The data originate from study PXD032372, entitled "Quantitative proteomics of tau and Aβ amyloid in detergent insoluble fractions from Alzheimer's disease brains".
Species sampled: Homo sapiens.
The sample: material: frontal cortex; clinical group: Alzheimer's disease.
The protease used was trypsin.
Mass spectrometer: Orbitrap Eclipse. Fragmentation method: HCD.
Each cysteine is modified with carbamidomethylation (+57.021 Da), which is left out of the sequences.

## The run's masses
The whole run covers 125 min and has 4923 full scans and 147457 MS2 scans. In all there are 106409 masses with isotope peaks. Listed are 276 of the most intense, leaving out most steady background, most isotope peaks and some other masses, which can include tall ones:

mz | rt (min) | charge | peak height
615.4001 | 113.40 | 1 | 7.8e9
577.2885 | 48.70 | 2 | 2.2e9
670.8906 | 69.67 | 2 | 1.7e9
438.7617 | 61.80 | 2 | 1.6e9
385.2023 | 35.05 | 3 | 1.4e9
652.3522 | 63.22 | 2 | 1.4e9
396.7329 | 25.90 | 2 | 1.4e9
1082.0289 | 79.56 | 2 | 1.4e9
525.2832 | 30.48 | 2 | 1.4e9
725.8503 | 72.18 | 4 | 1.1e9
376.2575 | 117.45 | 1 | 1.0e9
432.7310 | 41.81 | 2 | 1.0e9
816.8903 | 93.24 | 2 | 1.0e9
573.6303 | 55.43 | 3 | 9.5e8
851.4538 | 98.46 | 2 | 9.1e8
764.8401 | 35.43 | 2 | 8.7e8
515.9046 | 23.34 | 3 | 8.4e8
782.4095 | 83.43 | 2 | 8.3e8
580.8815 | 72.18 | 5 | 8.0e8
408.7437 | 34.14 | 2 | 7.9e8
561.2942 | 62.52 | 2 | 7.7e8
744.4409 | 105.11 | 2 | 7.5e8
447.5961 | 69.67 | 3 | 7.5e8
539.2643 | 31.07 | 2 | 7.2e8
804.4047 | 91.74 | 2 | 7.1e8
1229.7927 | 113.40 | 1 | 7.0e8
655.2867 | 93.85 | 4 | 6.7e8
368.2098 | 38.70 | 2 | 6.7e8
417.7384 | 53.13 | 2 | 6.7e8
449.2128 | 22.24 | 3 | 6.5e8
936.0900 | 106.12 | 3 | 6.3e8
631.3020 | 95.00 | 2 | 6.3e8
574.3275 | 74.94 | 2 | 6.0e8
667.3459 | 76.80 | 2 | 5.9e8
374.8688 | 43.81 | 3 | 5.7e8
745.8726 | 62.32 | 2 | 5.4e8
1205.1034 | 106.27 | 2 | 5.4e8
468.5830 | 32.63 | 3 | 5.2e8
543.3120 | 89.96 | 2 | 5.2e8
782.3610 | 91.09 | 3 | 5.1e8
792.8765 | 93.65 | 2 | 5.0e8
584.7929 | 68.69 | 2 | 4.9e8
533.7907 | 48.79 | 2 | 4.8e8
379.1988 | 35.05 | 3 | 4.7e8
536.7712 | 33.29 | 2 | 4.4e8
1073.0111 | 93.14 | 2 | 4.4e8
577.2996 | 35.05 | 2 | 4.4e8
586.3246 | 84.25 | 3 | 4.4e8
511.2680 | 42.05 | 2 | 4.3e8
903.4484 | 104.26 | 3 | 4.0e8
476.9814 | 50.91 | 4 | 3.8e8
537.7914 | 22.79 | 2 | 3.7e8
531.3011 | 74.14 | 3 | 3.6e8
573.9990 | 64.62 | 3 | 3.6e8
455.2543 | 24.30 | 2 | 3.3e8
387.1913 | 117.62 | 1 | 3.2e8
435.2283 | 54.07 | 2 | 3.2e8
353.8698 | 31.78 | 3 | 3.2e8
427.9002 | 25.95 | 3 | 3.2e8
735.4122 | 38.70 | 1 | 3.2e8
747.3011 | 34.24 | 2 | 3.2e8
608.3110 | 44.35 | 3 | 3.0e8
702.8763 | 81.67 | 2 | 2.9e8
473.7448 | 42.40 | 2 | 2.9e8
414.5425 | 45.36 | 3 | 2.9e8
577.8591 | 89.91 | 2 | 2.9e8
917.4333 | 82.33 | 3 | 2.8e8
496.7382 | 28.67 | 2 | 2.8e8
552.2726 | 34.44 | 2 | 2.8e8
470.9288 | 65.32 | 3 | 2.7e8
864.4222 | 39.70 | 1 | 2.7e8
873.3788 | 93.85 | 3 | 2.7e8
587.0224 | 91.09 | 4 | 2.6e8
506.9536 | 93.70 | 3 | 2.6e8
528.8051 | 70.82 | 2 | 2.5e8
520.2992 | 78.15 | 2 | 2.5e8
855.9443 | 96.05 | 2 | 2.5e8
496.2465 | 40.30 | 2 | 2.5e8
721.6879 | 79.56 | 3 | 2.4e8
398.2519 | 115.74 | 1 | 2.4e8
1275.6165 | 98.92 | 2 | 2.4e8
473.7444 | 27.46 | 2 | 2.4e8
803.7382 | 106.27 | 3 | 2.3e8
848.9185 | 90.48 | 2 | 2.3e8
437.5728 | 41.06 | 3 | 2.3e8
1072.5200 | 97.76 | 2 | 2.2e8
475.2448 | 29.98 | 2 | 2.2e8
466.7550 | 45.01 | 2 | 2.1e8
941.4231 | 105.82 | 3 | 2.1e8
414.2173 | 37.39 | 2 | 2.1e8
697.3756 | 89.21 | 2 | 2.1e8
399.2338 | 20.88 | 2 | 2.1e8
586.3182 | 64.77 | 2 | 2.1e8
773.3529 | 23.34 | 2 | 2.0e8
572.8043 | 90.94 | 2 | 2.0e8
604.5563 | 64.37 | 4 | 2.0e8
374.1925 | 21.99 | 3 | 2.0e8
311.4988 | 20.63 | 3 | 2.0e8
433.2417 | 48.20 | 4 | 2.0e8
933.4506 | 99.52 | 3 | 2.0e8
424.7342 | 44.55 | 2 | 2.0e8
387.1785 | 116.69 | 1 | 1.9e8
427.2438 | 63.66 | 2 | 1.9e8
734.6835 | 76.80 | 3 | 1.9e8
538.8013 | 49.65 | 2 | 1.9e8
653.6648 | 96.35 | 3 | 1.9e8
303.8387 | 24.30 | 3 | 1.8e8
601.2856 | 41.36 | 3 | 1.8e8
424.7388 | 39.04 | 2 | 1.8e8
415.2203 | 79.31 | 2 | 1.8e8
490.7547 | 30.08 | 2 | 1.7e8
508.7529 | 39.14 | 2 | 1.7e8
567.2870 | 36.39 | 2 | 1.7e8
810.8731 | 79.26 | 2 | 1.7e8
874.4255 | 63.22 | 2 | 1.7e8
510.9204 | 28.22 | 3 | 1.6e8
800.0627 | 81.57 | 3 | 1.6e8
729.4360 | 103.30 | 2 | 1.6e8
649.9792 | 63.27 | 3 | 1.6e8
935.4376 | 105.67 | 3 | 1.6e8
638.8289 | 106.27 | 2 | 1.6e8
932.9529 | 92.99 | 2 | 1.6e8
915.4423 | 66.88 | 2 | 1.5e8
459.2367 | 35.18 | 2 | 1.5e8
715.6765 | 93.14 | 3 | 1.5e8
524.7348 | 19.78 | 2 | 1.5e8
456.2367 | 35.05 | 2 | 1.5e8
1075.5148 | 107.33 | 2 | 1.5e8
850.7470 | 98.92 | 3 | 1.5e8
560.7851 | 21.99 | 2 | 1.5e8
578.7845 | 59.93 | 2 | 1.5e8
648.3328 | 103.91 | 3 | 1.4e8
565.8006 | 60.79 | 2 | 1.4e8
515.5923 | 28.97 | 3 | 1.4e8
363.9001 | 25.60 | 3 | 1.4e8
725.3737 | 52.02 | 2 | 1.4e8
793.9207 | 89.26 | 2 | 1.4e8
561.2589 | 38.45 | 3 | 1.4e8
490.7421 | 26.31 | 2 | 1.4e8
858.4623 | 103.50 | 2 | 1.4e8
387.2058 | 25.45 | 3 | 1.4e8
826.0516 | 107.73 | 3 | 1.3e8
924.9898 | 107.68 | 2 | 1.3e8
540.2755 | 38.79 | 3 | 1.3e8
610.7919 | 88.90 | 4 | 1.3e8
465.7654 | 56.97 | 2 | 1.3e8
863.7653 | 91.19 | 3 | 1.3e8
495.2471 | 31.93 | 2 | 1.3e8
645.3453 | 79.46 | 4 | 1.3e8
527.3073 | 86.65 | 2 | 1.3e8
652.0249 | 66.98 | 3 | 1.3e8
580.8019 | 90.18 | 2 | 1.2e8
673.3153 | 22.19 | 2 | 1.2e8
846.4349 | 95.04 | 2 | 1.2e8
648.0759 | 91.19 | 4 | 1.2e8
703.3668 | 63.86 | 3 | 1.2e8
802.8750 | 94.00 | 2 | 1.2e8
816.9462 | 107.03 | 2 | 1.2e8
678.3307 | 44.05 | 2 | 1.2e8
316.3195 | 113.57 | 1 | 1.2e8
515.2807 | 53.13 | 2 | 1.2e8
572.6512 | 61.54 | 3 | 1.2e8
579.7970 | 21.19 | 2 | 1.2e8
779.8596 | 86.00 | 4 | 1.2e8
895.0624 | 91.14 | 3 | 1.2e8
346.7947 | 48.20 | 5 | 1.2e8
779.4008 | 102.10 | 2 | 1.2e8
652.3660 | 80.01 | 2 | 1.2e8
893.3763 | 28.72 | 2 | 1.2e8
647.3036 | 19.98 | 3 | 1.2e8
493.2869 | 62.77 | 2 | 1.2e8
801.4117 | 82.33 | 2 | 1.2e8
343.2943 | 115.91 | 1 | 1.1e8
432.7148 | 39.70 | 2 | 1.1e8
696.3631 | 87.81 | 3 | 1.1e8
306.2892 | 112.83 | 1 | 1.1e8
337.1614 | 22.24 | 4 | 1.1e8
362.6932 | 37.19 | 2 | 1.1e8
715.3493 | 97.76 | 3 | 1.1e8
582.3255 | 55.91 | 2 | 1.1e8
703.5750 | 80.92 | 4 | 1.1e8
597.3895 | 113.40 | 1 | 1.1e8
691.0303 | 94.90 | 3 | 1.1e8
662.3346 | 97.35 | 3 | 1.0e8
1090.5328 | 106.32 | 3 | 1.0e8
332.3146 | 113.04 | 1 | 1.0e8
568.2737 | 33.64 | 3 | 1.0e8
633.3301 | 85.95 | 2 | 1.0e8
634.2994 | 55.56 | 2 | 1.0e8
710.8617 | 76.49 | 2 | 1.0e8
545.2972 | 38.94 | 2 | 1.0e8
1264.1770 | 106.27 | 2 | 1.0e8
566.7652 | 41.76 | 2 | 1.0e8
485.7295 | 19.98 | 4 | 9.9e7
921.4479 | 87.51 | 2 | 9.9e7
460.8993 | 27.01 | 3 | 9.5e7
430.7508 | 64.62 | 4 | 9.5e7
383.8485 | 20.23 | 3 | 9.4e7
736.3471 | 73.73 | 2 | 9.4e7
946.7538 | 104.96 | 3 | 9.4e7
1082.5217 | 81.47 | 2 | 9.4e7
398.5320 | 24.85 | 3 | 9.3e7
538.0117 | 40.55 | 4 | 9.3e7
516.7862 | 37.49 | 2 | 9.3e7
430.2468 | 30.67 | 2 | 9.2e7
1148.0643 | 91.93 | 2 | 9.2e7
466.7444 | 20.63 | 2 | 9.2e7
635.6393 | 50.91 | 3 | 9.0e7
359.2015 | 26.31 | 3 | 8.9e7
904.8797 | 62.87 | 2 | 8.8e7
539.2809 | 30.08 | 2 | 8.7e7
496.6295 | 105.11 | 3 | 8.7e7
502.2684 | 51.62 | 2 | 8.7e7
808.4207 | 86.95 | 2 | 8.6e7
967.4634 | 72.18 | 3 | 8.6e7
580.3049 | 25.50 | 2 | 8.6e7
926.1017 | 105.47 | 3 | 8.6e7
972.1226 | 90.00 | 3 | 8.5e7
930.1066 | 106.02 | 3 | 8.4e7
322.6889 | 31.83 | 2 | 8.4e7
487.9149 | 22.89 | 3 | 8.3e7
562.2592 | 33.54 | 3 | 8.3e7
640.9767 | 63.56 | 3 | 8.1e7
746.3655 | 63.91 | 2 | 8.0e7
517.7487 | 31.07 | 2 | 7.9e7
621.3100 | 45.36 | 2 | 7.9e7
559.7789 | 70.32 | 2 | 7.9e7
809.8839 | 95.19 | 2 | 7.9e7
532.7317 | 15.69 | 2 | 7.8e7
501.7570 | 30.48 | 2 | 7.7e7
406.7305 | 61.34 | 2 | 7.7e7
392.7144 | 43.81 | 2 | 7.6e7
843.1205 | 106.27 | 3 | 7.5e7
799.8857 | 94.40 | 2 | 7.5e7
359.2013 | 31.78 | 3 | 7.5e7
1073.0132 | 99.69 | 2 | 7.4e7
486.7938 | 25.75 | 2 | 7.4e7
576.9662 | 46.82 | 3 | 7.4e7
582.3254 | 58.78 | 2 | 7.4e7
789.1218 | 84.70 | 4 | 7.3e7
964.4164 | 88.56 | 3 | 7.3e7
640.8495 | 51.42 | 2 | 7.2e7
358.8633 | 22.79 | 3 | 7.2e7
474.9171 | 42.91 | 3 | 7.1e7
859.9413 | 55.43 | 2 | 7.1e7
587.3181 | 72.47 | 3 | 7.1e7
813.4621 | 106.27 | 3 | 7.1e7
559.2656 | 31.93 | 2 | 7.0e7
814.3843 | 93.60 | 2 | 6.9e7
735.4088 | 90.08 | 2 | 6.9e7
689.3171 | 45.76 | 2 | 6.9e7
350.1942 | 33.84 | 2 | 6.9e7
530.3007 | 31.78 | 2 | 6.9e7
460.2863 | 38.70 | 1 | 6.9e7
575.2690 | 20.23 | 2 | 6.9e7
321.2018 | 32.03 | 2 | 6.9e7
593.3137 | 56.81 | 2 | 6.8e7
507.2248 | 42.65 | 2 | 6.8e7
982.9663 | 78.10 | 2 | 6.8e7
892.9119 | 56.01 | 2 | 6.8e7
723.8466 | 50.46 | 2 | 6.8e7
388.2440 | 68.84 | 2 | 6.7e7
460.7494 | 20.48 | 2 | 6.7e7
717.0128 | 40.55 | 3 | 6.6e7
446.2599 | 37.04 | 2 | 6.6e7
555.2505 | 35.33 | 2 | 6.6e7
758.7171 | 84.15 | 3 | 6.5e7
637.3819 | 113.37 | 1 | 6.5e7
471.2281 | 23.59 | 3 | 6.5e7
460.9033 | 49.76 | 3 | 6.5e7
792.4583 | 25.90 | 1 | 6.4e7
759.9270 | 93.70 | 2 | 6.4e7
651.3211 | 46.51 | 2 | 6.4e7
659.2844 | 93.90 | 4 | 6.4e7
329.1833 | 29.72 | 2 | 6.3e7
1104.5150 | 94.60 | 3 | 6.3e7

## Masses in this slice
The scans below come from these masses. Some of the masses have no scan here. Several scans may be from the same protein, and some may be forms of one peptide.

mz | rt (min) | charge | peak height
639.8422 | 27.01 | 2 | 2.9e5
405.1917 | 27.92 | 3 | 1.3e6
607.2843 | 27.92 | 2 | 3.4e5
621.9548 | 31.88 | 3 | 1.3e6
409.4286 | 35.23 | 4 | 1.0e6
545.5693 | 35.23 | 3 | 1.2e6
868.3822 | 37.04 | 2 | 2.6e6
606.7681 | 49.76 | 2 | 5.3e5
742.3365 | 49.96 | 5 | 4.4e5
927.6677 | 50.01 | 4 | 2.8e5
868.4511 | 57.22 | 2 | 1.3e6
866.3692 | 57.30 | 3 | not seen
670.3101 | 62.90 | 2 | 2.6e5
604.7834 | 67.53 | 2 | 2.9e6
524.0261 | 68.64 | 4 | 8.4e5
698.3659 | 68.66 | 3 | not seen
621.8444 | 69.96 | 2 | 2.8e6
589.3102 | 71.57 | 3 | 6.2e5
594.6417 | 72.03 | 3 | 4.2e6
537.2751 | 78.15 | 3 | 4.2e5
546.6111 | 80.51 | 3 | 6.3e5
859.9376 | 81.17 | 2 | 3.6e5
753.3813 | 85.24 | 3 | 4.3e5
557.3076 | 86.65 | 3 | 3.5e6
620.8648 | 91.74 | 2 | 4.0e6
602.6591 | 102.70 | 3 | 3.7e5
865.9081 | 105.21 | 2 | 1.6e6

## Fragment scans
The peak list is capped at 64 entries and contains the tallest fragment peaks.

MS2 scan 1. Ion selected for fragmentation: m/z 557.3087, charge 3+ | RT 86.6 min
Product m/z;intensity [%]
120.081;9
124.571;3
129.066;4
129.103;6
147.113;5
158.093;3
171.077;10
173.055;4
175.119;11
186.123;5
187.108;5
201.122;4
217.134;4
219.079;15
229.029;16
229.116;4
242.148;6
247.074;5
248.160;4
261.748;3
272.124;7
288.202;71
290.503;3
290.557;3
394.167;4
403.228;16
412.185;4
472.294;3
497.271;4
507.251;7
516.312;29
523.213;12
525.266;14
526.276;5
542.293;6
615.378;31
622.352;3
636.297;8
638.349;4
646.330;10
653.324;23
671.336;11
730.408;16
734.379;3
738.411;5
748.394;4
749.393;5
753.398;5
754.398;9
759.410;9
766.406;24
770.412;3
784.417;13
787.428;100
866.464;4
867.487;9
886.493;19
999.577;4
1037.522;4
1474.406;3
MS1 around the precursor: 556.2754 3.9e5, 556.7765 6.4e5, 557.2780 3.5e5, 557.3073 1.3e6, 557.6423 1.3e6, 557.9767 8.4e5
Identified fragments: 175.119: y1; 288.202: y2; 403.228: y3; 516.312: y4; 615.378: y5; 730.408: y6; 787.428: y7; 886.493: y8; 999.577: y9; 671.336: b6; 784.417: b7; 748.394: b14²⁺; 158.093: y1-NH3; 412.185: b4-H2O; 525.266: b5-H2O; 653.324: b6-H2O; 766.406: b7-H2O; 866.464: b8-NH3; 1037.522: b10-H2O; 173.055: internal-DG; 186.123: internal-GK; 201.122: internal-ID-CO; 229.116: internal-ID; 242.148: internal-LQ; 272.124: internal-VGD
ID: EDGKLQLVGDVIDLR, 0.99
Source protein: Protein piccolo (PCLO, Q9Y6V0)

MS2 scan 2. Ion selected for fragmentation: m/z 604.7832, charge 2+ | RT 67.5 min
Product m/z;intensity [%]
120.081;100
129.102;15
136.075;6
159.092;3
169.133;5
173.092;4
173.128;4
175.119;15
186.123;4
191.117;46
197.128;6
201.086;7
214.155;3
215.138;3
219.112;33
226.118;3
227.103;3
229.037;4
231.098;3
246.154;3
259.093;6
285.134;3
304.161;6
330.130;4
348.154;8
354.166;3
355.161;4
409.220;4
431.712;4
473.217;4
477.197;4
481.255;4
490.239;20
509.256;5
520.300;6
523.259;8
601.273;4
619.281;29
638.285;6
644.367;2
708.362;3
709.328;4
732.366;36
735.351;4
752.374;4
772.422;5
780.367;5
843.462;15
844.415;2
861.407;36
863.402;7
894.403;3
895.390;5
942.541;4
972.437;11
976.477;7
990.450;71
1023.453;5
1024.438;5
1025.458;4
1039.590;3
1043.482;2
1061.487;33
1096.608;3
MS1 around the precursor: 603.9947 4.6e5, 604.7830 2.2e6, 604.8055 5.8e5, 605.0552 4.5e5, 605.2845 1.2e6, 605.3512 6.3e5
Identified fragments: 175.119: y1; 304.161: y2; 490.239: y3; 619.281: y4; 732.366: y5; 861.407: y6; 990.450: y7; 1061.487: y8; 219.112: b2; 348.154: b3; 477.197: b4; 473.217: y3-NH3; 601.273: y4-H2O; 972.437: y7-H2O; 1043.482: y8-H2O; 191.117: a2; 173.092: internal-AE-CO; 201.086: internal-AE; 231.098: internal-EE-CO; 259.093: internal-EE; 330.130: internal-AEE; 120.081: immonium F; 159.092: immonium W
ID: FAEELEWER, 0.99
Source protein: Protein piccolo (PCLO, Q9Y6V0)
Probably mixed in: QLFHPEQLITGKEDAANNYAR (4+, m/z 604.56): 246.154: y2; 409.220: y3; 523.259: y4; 752.374: b6; 894.403: y8; 1023.453: y9

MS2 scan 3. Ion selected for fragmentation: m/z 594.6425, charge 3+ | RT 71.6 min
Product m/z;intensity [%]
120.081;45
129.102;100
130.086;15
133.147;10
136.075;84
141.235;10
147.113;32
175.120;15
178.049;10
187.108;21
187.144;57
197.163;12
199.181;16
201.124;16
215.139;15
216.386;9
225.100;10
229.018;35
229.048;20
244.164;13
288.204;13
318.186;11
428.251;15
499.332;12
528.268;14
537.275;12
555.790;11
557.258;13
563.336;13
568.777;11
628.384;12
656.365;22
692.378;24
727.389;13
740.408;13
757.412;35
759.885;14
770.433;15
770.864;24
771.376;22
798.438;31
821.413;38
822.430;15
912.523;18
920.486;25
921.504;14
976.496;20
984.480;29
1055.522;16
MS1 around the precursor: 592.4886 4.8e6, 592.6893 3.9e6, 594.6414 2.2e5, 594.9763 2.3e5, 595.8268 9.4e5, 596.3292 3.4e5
Identified fragments: 175.120: y1; 563.336: y4; 692.378: y5; 821.413: y6; 984.480: y7; 1055.522: y8; 528.268: y8²⁺; 770.864: y13²⁺; 656.365: b6; 727.389: b7; 798.438: b8; 628.384: y5-CH4SO; 920.486: y7-CH4SO; 136.075: immonium Y
ID: KLLDADAAYEELM[Oxidation]KR, 0.99
Source protein: Protein piccolo (PCLO, Q9Y6V0)

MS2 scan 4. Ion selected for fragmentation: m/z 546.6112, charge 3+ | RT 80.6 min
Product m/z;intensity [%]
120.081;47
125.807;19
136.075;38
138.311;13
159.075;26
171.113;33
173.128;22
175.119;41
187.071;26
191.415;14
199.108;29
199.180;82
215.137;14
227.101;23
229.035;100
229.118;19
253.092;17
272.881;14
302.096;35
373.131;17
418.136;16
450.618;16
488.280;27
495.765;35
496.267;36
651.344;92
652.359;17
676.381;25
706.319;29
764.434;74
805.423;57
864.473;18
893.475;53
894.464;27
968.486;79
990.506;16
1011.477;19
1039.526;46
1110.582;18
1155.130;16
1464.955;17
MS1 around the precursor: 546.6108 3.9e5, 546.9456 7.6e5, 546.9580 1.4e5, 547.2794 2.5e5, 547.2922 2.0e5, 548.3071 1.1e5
Identified fragments: 175.119: y1; 676.381: y5; 805.423: y6; 968.486: y7; 1039.526: y8; 199.180: a2; 302.096: internal-DAD; 136.075: immonium Y
ID: LLDADAAYEELMKR, 0.99
Source protein: Protein piccolo (PCLO, Q9Y6V0)

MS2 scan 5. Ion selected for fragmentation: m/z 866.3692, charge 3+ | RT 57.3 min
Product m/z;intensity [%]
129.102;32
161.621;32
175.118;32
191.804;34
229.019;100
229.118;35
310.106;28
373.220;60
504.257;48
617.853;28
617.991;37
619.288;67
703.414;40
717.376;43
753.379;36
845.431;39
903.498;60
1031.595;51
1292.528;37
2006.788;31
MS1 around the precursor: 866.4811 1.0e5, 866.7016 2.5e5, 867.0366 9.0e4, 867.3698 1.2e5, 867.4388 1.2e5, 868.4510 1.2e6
Identified fragments: 175.118: y1; 373.220: y3; 504.257: y4; 619.288: y5; 1292.528: y10; 717.376: b7; 845.431: b8
ID: KSVDTSVQTDDEDQDEWDMPTR, 0.90
Source protein: Protein piccolo (PCLO, Q9Y6V0)

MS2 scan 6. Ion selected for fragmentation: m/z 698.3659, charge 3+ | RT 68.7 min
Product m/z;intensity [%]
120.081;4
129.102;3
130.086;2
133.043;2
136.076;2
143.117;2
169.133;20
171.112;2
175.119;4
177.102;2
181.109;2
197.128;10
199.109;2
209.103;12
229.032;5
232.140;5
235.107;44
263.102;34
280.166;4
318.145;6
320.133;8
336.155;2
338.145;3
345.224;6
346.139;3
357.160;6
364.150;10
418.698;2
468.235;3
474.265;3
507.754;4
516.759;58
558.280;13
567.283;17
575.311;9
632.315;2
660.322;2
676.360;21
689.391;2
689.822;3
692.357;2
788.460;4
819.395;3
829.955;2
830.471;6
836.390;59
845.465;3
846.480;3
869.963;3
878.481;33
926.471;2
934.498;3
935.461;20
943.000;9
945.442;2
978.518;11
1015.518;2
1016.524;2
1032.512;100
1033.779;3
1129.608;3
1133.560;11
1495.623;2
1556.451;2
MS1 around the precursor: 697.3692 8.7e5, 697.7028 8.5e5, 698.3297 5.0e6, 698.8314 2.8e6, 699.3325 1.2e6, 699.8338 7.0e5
Identified fragments: 175.119: y1; 1129.608: y10; 829.955: y14²⁺; 878.481: y15²⁺; 943.000: y16²⁺; 978.518: y17²⁺; 209.103: b2; 338.145: b3; 632.315: b11²⁺; 819.395: b14²⁺; 1015.518: y9-NH3; 869.963: y15-NH3²⁺; 934.498: y16-NH3²⁺; 320.133: b3-H2O; 181.109: a2; 692.357: p-H2O³⁺; 120.081: immonium F; 136.076: immonium Y; 1016.524: y9-NH3 13C
ID: HAEPPYRIPSDQVFPIAR, 0.90
Source protein: Protein piccolo (PCLO, Q9Y6V0)
Probably mixed in: DFTPVCTTELGR (2+, m/z 698.33): 232.140: y2; 263.102: b2; 345.224: y3; 364.150: b3; 474.265: y4; 575.311: y5; 676.360: y6; 836.390: y7; 935.461: y8; 1032.512: y9; 1133.560: y10

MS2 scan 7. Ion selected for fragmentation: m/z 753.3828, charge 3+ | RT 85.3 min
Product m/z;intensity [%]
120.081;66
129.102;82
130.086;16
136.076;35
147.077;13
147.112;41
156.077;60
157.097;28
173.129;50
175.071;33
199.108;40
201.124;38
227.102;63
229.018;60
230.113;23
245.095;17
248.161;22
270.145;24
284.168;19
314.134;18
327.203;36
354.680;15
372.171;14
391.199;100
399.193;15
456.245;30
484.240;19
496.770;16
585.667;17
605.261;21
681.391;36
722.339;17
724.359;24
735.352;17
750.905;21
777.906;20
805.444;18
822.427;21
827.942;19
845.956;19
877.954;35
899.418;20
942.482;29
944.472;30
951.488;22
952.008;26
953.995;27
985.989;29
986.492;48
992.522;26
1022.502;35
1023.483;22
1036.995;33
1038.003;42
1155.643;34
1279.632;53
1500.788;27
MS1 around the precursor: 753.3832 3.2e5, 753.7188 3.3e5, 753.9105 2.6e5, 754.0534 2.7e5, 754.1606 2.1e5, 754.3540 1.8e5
Identified fragments: 147.112: y1; 391.199: y3; 1155.643: y11; 777.906: y14²⁺; 877.954: y16²⁺; 942.482: y17²⁺; 985.989: y18²⁺; 175.071: b2; 129.102: y1-H2O; 130.086: y1-NH3; 327.203: y3-CH4SO; 845.956: y16-CH4SO²⁺; 953.995: y18-CH4SO²⁺; 270.145: b3-H2O; 147.077: a2; 120.081: immonium F; 986.492: y18²⁺ 13C
ID: SSLSETVFDHPPSSVIALPM[Oxidation]K, 0.90
Source protein: Protein piccolo (PCLO, Q9Y6V0)

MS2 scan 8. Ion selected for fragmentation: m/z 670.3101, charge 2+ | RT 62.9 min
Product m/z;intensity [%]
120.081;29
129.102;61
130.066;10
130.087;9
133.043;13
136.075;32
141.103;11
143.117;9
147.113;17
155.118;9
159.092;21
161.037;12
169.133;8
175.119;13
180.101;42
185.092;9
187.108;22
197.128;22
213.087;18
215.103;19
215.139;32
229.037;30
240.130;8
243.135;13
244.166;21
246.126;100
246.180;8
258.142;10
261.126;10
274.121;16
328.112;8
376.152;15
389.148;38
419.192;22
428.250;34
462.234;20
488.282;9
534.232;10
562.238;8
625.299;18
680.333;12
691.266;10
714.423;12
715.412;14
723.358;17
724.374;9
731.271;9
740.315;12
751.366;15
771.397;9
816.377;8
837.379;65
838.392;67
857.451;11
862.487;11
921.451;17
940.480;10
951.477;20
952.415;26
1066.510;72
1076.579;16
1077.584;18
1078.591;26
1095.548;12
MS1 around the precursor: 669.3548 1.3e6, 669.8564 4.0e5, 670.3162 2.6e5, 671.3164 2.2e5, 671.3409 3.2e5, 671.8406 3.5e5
Identified fragments: 147.113: y1; 246.180: y2; 680.333: y6; 751.366: y7; 838.392: y8; 951.477: y9; 1066.510: y10; 274.121: b2; 389.148: b3; 129.102: y1-H2O; 130.087: y1-NH3; 133.043: a1; 246.126: a2
ID: CIDLSASTMDVK, 0.90
Source protein: Protein piccolo (PCLO, Q9Y6V0)

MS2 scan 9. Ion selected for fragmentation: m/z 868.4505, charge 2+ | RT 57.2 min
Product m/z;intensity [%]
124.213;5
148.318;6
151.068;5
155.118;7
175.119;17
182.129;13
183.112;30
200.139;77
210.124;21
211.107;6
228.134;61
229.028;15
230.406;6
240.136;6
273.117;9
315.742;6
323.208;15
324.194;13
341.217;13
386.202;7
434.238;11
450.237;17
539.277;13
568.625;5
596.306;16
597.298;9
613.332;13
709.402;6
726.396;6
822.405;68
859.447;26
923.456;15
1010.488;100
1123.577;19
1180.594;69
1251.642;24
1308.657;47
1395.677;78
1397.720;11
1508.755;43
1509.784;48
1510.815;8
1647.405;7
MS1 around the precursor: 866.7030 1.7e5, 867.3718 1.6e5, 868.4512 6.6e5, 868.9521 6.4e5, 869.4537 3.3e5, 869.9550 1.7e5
Identified fragments: 175.119: y1; 434.238: y4; 597.298: y5; 822.405: y7; 923.456: y8; 1010.488: y9; 1123.577: y10; 1180.594: y11; 1251.642: y12; 1308.657: y13; 1395.677: y14; 1508.755: y15; 228.134: b2; 341.217: b3; 613.332: b7; 210.124: b2-H2O; 211.107: b2-NH3; 323.208: b3-H2O; 324.194: b3-NH3; 539.277: b6-NH3; 596.306: b7-NH3; 200.139: a2; 859.447: p-H2O²⁺; 273.117: internal-SGAG
ID: QVISGAGISTPQYSTAR, 0.99
Source protein: Protein piccolo (PCLO, Q9Y6V0)

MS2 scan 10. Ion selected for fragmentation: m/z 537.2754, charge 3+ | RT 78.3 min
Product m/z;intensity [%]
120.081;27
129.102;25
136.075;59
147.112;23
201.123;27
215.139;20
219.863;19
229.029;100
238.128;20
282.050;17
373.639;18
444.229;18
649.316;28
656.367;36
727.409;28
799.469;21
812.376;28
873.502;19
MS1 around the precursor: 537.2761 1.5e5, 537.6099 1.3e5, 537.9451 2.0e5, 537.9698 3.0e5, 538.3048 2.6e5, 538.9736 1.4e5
Against scan 3, this peptide measures about 172.10 Da lighter. The peaks in common include scan 3's b6. Moved by the same mass: that scan's y6 to 649.316 (y5 here), y7 to 812.376 (y6 here).
Identified fragments: 147.112: y1; 649.316: y5; 812.376: y6; 656.367: b6; 727.409: b7; 129.102: y1-H2O; 136.075: immonium Y
ID: KLLDADAAYEELMK, 0.90
Source protein: Protein piccolo (PCLO, Q9Y6V0)

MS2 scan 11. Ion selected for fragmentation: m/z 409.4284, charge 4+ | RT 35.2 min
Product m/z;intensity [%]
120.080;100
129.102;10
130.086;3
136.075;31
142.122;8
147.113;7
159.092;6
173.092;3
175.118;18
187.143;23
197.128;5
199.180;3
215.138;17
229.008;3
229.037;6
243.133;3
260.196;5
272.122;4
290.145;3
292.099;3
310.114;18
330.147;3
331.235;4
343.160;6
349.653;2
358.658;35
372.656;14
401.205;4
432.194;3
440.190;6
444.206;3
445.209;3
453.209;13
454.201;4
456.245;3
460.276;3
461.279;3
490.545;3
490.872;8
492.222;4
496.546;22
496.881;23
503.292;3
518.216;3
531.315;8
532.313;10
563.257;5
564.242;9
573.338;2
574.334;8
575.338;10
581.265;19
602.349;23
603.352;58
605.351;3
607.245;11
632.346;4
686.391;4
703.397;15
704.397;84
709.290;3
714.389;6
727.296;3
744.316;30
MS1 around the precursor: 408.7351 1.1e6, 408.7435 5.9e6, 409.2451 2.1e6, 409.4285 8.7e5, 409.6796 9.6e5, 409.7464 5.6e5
Identified fragments: 175.118: y1; 290.145: y2; 453.209: y3; 581.265: y4; 744.316: y11²⁺; 496.546: y11³⁺; 563.257: y4-H2O; 564.242: y4-NH3; 727.296: y5-NH3; 432.194: y6-H2O²⁺; 492.222: internal-GYRD; 120.080: immonium F; 136.075: immonium Y; 496.881: y11³⁺ 13C
ID: FGYRDDHYQYDR, 0.90
Source protein: Protein piccolo (PCLO, Q9Y6V0)
Probably mixed in: ITAAEALK (2+, m/z 408.74): 147.113: y1; 215.138: b2; 260.196: y2; 331.235: y3; 460.276: y4; 531.315: y5; 602.349: y6; 703.397: y7

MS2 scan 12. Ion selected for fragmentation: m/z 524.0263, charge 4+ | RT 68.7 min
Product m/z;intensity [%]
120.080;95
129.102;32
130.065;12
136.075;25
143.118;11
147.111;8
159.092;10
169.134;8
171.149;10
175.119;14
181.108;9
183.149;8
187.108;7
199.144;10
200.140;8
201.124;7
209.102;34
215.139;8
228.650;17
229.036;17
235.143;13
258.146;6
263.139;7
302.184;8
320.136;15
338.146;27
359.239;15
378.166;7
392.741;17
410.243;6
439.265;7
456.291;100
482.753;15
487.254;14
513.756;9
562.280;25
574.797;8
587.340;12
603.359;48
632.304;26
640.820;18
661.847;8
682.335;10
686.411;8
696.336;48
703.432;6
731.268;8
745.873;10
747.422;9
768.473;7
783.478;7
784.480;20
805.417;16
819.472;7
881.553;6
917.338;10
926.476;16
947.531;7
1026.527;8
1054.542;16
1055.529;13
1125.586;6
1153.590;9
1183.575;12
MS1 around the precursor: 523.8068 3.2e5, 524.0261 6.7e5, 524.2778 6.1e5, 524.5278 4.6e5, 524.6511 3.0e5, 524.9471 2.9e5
Same neutral mass as scan 6, in a different charge state and at about the same time. Shared peaks include that scan's b2, b3, b11²⁺ and y1.
Identified fragments: 175.119: y1; 359.239: y3; 456.291: y4; 228.650: y4²⁺; 603.359: y5; 302.184: y5²⁺; 209.102: b2; 338.146: b3; 482.753: b8²⁺; 574.797: b10²⁺; 632.304: b11²⁺; 696.336: b12²⁺; 745.873: b13²⁺; 439.265: y4-NH3; 320.136: b3-H2O; 181.108: a2; 120.080: immonium F; 136.075: immonium Y
ID: HAEPPYRIPSDQVFPIAR, 0.99
Source protein: Protein piccolo (PCLO, Q9Y6V0)

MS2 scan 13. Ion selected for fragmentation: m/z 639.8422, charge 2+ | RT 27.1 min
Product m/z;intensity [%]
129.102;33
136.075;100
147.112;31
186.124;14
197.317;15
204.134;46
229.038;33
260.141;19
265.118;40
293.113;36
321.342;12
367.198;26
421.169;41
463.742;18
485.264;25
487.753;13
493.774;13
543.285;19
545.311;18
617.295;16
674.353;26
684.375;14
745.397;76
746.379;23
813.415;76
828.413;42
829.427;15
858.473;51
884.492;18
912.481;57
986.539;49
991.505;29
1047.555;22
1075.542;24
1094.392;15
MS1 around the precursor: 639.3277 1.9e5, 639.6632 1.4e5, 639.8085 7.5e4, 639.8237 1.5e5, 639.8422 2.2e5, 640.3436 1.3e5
Identified fragments: 147.112: y1; 204.134: y2; 367.198: y3; 684.375: b6; 813.415: b7; 912.481: b8; 1075.542: b9; 129.102: y1-H2O; 186.124: y2-H2O; 884.492: a8; 1047.555: a9; 136.075: immonium Y
ID: RQITANEVYGK, 0.99
Source protein: Protein piccolo (PCLO, Q9Y6V0)

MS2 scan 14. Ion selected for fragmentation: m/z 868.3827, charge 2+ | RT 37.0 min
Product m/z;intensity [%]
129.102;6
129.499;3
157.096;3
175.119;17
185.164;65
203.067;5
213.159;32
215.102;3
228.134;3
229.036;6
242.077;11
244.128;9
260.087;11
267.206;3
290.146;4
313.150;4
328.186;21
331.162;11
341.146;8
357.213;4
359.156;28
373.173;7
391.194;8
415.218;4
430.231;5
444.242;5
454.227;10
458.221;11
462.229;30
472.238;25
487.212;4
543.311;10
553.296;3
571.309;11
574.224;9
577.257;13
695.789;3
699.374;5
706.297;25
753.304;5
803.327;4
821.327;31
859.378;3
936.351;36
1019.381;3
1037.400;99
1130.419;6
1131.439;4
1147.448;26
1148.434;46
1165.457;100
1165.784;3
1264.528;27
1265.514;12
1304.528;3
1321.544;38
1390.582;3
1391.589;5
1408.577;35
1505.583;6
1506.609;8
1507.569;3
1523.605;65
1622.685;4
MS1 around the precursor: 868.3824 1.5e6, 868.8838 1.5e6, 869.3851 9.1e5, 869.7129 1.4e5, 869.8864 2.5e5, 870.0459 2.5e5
Identified fragments: 175.119: y1; 290.146: y2; 391.194: y3; 462.229: y4; 577.257: y5; 706.297: y6; 821.327: y7; 936.351: y8; 1037.400: y9; 1165.457: y10; 1264.528: y11; 1321.544: y12; 1408.577: y13; 1523.605: y14; 1622.685: y15; 213.159: b2; 328.186: b3; 415.218: b4; 472.238: b5; 571.309: b6; 699.374: b7; 1019.381: y9-H2O; 1147.448: y10-H2O; 1148.434: y10-NH3; 574.224: y10-H2O²⁺; 1304.528: y12-NH3; 1390.582: y13-H2O; 695.789: y13-H2O²⁺; 1505.583: y14-H2O; 753.304: y14-H2O²⁺; 454.227: b5-H2O; 553.296: b6-H2O; 185.164: a2; 444.242: a5; 543.311: a6; 859.378: p-H2O²⁺; 129.102: internal-GV-CO; 157.096: internal-GV; 203.067: internal-DS; 215.102: internal-VD; 228.134: internal-VQ; 242.077: internal-DSG-H2O; 244.128: internal-SGV; 260.087: internal-DSG; 359.156: internal-VDSG; 1391.589: y13-H2O 13C
ID: IVDSGVQTDDEDATDR, 0.99
Source protein: Protein piccolo (PCLO, Q9Y6V0)

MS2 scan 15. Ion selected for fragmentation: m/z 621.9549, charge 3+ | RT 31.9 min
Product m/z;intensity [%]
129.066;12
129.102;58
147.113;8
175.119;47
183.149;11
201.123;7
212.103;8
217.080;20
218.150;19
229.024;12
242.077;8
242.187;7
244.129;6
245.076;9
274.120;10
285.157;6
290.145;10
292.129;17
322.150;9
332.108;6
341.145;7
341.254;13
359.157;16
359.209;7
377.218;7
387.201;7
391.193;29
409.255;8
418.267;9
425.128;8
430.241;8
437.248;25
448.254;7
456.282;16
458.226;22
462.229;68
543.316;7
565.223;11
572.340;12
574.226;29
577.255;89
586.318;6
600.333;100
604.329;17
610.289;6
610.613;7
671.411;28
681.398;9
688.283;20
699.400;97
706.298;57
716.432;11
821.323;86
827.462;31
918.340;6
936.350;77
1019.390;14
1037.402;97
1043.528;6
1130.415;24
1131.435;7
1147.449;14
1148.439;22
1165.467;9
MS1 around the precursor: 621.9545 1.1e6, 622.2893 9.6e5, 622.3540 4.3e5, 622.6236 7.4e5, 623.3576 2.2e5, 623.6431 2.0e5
Against scan 14, this peptide measures about 128.09 Da heavier. The peaks in common include that scan's y3, y4, y5, y6, y7, y8, y9 and y10. Moved by the same mass: scan 14's b2 to 341.254 (b3 here), b3 to 456.282 (b4 here), b4 to 543.316 (b5 here), b5 to 600.333 (b6 here), b6 to 699.400 (b7 here).
Identified fragments: 175.119: y1; 290.145: y2; 391.193: y3; 462.229: y4; 577.255: y5; 706.298: y6; 821.323: y7; 936.350: y8; 1037.402: y9; 1165.467: y10; 242.187: b2; 341.254: b3; 456.282: b4; 543.316: b5; 600.333: b6; 699.400: b7; 827.462: b8; 1043.528: b10; 688.283: y6-H2O; 918.340: y8-H2O; 1019.390: y9-H2O; 1147.449: y10-H2O; 1148.439: y10-NH3; 574.226: y10-H2O²⁺; 681.398: b7-H2O; 572.340: a6; 671.411: a7; 217.080: internal-TD; 244.129: internal-SGV; 245.076: internal-DE; 285.157: internal-GVQ; 332.108: internal-TDD; 359.157: internal-VDSG
ID: KIVDSGVQTDDEDATDR, 0.99
Source protein: Protein piccolo (PCLO, Q9Y6V0)

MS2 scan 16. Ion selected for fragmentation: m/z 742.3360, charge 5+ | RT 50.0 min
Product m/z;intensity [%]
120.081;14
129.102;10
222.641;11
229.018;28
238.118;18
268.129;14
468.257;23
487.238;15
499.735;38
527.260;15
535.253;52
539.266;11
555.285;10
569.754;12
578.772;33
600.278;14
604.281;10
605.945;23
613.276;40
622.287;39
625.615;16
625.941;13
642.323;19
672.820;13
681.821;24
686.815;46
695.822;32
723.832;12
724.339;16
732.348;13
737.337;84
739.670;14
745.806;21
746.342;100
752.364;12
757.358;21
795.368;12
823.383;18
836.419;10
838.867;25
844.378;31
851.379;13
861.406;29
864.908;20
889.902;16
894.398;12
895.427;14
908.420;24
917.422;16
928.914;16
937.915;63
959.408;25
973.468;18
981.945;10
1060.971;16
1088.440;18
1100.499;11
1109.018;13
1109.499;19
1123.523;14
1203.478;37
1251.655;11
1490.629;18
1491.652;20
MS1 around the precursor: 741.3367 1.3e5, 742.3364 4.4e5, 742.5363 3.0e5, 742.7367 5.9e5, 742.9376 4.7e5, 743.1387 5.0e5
Identified fragments: 468.257: y4; 555.285: y5; 642.323: y6; 757.358: y7; 844.378: y8; 959.408: y9; 1088.440: y10; 1203.478: y11; 1490.629: y14; 745.806: y14²⁺; 838.867: y16²⁺; 937.915: y18²⁺; 625.615: y18³⁺; 739.670: y22³⁺; 851.379: y25³⁺; 861.406: b9; 499.735: b10²⁺; 535.253: b11²⁺; 578.772: b12²⁺; 622.287: b13²⁺; 695.822: b14²⁺; 746.342: b15²⁺; 823.383: b17²⁺; 917.422: b19²⁺; 129.102: y1-H2O; 928.914: y18-H2O²⁺; 613.276: b13-H2O²⁺; 686.815: b14-H2O²⁺; 737.337: b15-H2O²⁺; 864.908: b18-H2O²⁺; 908.420: b19-H2O²⁺; 120.081: immonium F
ID: SRGEGSSSLHASSFTPGTSPTSVSSLDEDSDSSPSHK, 0.99
Source protein: Protein piccolo (PCLO, Q9Y6V0)

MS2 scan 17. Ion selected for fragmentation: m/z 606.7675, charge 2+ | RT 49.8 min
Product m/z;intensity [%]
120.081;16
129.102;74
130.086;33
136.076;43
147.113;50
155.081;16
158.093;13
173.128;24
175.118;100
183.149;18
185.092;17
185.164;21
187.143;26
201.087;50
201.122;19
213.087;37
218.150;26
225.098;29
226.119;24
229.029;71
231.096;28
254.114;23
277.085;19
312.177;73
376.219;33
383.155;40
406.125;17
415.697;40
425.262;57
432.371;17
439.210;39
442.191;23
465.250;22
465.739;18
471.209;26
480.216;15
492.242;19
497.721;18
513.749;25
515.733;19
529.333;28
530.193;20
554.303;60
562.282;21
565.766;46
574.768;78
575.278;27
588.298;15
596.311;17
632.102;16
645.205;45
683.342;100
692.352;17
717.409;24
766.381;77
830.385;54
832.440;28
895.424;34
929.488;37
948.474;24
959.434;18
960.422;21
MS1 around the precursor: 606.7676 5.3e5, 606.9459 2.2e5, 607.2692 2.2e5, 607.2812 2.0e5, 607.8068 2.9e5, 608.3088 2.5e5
Identified fragments: 175.118: y1; 312.177: y2; 425.262: y3; 554.303: y4; 683.342: y5; 830.385: y6; 415.697: y6²⁺; 959.434: y7; 480.216: y7²⁺; 515.733: y8²⁺; 254.114: b3; 383.155: b4; 530.193: b5; 158.093: y1-NH3; 766.381: y6-CH4SO; 895.424: y7-CH4SO; 471.209: y7-H2O²⁺; 155.081: a2; 226.119: a3; 574.768: p-CH4SO²⁺; 406.125: internal-EM[Oxidation]E
ID: [Gln->pyro-Glu]-QAAEM[Oxidation]EELHR, 0.99
Source protein: Protein piccolo (PCLO, Q9Y6V0) (or a close relative)

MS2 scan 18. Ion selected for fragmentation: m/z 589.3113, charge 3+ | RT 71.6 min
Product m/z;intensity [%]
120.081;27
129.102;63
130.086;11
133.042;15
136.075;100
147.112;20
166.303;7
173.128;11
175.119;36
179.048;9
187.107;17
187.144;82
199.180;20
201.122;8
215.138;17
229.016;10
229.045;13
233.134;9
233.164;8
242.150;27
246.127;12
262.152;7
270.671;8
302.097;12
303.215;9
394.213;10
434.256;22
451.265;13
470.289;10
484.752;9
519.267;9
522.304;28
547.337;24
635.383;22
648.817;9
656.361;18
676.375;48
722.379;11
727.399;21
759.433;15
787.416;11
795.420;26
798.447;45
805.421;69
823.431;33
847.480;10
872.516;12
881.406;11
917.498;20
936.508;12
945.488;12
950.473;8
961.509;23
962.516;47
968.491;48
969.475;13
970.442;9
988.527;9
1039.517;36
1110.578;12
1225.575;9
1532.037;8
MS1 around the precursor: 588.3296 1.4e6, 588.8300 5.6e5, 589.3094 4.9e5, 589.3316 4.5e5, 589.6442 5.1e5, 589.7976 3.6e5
Against scan 3, this peptide measures about 15.99 Da lighter. The peaks in common include that scan's b6, b7, b8 and y1. Shifted by that mass: scan 3's y4 to 547.337, y5 to 676.375, y6 to 805.421, y7 to 968.491, y8 to 1039.517.
Identified fragments: 175.119: y1; 303.215: y2; 434.256: y3; 547.337: y4; 676.375: y5; 805.421: y6; 968.491: y7; 484.752: y7²⁺; 1039.517: y8; 1110.578: y9; 1225.575: y10; 648.817: y11²⁺; 470.289: b4; 656.361: b6; 727.399: b7; 798.447: b8; 961.509: b9; 787.416: y6-H2O; 394.213: y6-H2O²⁺; 950.473: y7-H2O; 302.097: internal-DAD; 136.075: immonium Y
ID: KLLDADAAYEELMKR, 0.99
Source protein: Protein piccolo (PCLO, Q9Y6V0)

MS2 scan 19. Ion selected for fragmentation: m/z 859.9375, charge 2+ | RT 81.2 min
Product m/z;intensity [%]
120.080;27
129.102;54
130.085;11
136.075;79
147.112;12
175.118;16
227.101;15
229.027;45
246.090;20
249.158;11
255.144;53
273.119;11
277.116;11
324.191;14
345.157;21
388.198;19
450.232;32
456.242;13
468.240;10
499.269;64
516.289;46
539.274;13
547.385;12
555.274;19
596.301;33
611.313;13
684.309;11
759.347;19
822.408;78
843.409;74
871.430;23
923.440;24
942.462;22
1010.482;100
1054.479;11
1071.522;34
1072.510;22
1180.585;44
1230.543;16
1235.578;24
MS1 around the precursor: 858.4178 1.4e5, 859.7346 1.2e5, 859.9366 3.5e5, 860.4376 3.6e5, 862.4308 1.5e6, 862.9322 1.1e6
Against scan 9, the neutral mass is about 17.03 Da lighter. Shared peaks include that scan's y1, y7, y8, y9 and y11. Moved by the same mass: that scan's b3 to 324.191, b7 to 596.301.
Identified fragments: 175.118: y1; 822.408: y7; 923.440: y8; 1010.482: y9; 1180.585: y11; 324.191: b3; 468.240: b5; 539.274: b6; 596.301: b7; 450.232: b5-H2O; 273.119: internal-SGAG; 136.075: immonium Y
ID: [Gln->pyro-Glu]-QVISGAGISTPQYSTAR, 0.90
Source protein: Protein piccolo (PCLO, Q9Y6V0)

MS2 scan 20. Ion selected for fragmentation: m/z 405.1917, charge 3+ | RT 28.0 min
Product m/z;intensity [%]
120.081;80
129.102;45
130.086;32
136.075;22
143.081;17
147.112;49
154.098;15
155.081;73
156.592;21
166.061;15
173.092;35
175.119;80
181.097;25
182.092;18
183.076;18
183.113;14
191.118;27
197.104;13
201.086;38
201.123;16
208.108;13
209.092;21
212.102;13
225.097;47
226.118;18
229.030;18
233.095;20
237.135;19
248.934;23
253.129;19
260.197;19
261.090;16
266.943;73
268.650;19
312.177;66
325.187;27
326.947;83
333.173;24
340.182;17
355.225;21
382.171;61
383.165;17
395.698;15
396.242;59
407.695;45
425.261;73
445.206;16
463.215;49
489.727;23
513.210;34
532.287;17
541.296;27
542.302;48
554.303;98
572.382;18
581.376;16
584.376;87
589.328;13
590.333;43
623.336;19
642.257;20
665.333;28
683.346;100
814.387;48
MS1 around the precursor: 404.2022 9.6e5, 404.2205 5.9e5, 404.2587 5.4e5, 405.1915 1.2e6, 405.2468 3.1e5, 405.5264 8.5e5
Relative to scan 17, the neutral mass is about 1.03 Da heavier. Recurring here: that scan's y1, y2, y3, y4 and y5.
Identified fragments: 175.119: y1; 312.177: y2; 156.592: y2²⁺; 425.261: y3; 554.303: y4; 683.346: y5; 814.387: y6; 407.695: y6²⁺; 268.650: y4-H2O²⁺; 665.333: y5-H2O; 333.173: y5-H2O²⁺; 463.215: y7-H2O²⁺; 182.092: b2-H2O; 183.076: b2-NH3; 253.129: b3-H2O; 382.171: b4-H2O; 513.210: b5-H2O; 642.257: b6-H2O
ID: QAAEMEELHR, 0.99
Source protein: Protein piccolo (PCLO, Q9Y6V0) (or a close relative)

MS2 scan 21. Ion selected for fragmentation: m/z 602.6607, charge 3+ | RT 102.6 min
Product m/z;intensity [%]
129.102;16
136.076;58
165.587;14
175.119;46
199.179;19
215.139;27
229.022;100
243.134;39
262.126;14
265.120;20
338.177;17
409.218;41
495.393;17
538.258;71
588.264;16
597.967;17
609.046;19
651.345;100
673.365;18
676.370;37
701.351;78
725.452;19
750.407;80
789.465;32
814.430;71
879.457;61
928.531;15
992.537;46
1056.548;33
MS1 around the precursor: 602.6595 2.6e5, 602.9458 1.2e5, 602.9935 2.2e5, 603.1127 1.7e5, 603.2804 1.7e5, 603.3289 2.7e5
Identified fragments: 175.119: y1; 338.177: y2; 409.218: y3; 538.258: y4; 651.345: y5; 750.407: y6; 879.457: y7; 992.537: y8; 588.264: b6; 701.351: b7; 814.430: b8; 1056.548: b10; 215.139: internal-LE-CO; 243.134: internal-LE; 136.076: immonium Y
ID: KETGN[Deamidated]GIILEVLEAYR, 0.90
Source protein: Protein piccolo (PCLO, Q9Y6V0)

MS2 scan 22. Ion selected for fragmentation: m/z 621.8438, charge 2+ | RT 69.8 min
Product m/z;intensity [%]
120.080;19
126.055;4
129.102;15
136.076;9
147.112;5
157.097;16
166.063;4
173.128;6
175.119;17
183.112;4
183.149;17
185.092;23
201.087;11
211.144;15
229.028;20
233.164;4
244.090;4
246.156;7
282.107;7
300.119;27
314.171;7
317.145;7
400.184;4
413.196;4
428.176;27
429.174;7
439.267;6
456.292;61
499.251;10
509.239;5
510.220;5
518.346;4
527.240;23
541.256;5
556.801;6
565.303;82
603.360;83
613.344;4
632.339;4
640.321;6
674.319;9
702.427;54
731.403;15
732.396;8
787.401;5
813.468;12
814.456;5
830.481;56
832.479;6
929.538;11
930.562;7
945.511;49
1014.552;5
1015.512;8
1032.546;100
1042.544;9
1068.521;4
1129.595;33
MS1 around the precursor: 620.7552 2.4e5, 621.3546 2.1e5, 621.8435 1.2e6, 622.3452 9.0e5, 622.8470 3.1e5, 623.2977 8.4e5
Relative to scan 12, this peptide measures about 850.40 Da lighter. Recurring here: scan 12's y1, y4 and y5.
Identified fragments: 175.119: y1; 246.156: y2; 456.292: y4; 603.360: y5; 702.427: y6; 830.481: y7; 945.511: y8; 1032.546: y9; 1129.595: y10; 565.303: y10²⁺; 211.144: b2; 413.196: b4; 541.256: b5; 640.321: b6; 787.401: b7; 439.267: y4-NH3; 813.468: y7-NH3; 1015.512: y9-NH3; 183.149: a2; 157.097: internal-PS-CO; 185.092: internal-PS; 244.090: internal-DQ; 282.107: internal-PSD-H2O; 300.119: internal-PSD; 428.176: internal-PSDQ; 120.080: immonium F
ID: IPSDQVFPIAR, 0.99
Source protein: Protein piccolo (PCLO, Q9Y6V0)

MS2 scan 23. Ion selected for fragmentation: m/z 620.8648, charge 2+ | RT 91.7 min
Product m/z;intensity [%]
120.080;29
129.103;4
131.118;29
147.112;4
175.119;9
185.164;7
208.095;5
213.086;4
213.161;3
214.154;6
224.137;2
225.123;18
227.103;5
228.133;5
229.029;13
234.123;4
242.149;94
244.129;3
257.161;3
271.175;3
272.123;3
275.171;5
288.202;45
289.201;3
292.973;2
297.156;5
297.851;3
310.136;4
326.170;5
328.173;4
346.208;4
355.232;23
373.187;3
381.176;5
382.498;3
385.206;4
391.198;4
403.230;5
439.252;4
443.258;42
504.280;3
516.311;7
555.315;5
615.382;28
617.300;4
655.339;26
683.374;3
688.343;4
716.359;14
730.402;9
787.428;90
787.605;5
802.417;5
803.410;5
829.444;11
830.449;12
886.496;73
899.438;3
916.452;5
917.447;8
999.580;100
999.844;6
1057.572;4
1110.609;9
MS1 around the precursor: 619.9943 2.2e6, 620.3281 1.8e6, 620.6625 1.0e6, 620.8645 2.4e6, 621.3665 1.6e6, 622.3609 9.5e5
Compared with scan 1, this peptide measures about 429.19 Da lighter. The peaks in common include that scan's y2, y3, y4, y5, y6, y7, y8 and y9. Moved by the same mass: that scan's b6 to 242.149 (b2 here), b7 to 355.232 (b3 here).
Identified fragments: 175.119: y1; 288.202: y2; 403.230: y3; 516.311: y4; 615.382: y5; 730.402: y6; 787.428: y7; 886.496: y8; 999.580: y9; 242.149: b2; 355.232: b3; 271.175: y2-NH3; 1110.609: y10-NH3; 555.315: y10-H2O²⁺; 224.137: b2-H2O; 225.123: b2-NH3; 214.154: a2; 185.164: internal-LV-CO; 213.161: internal-LV; 272.123: internal-VGD; 385.206: internal-LVGD
ID: LQLVGDVIDLR, 0.99
Source protein: Protein piccolo (PCLO, Q9Y6V0)
Probably mixed in: DKFPEVIINFPDPAQK (3+, m/z 619.99): 147.112: y1; 244.129: b2; 275.171: y2; 346.208: y3; 391.198: b3; 443.258: y4; 655.339: y6; 716.359: b6; 829.444: b7; 916.452: y8

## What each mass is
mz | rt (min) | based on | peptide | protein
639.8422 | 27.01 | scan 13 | RQITANEVYGK | PCLO
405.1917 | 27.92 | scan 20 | QAAEMEELHR | PCLO (or a close relative)
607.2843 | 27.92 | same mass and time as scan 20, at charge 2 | QAAEMEELHR | PCLO (or a close relative)
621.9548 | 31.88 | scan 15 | KIVDSGVQTDDEDATDR | PCLO
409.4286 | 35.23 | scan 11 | FGYRDDHYQYDR | PCLO
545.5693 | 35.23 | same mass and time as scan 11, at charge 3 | FGYRDDHYQYDR | PCLO
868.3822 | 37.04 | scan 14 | IVDSGVQTDDEDATDR | PCLO
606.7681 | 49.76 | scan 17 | [Gln->pyro-Glu]-QAAEM[Oxidation]EELHR | PCLO (or a close relative)
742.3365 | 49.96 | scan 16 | SRGEGSSSLHASSFTPGTSPTSVSSLDEDSDSSPSHK | PCLO
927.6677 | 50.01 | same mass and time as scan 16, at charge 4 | SRGEGSSSLHASSFTPGTSPTSVSSLDEDSDSSPSHK | PCLO
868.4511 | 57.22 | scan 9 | QVISGAGISTPQYSTAR | PCLO
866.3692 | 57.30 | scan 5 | KSVDTSVQTDDEDQDEWDMPTR | PCLO
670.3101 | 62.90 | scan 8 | CIDLSASTMDVK | PCLO
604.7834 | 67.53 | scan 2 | FAEELEWER | PCLO
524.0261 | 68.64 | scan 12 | HAEPPYRIPSDQVFPIAR | PCLO
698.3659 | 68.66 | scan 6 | HAEPPYRIPSDQVFPIAR | PCLO
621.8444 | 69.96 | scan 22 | IPSDQVFPIAR | PCLO
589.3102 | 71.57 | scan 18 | KLLDADAAYEELMKR | PCLO
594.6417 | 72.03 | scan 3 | KLLDADAAYEELM[Oxidation]KR | PCLO
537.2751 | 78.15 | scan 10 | KLLDADAAYEELMK | PCLO
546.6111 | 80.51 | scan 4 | LLDADAAYEELMKR | PCLO
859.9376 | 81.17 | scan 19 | [Gln->pyro-Glu]-QVISGAGISTPQYSTAR | PCLO
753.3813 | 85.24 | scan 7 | SSLSETVFDHPPSSVIALPM[Oxidation]K | PCLO
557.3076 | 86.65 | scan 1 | EDGKLQLVGDVIDLR | PCLO
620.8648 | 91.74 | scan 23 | LQLVGDVIDLR | PCLO
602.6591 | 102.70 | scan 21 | KETGN[Deamidated]GIILEVLEAYR | PCLO
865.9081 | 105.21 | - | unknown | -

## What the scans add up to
- Scans 1, 2, 3, 4, 5, 6, 7, 8, 9, 10, 11, 12, 13, 14, 15, 16, 17, 18, 19, 20, 21, 22 and 23: 19 peptides of Protein piccolo (PCLO, Q9Y6V0). These scans cover residues 1712-1748, 1844-1853, 2057-2071, 2306-2321, 2333-2353, 2717-2731, 2744-2766, 2831-2848, 2967-2978, 3051-3067, 3231-3239, 3439-3455 and 3466-3487 of its 5142 residues. 1 of the peptides could also come from a close relative.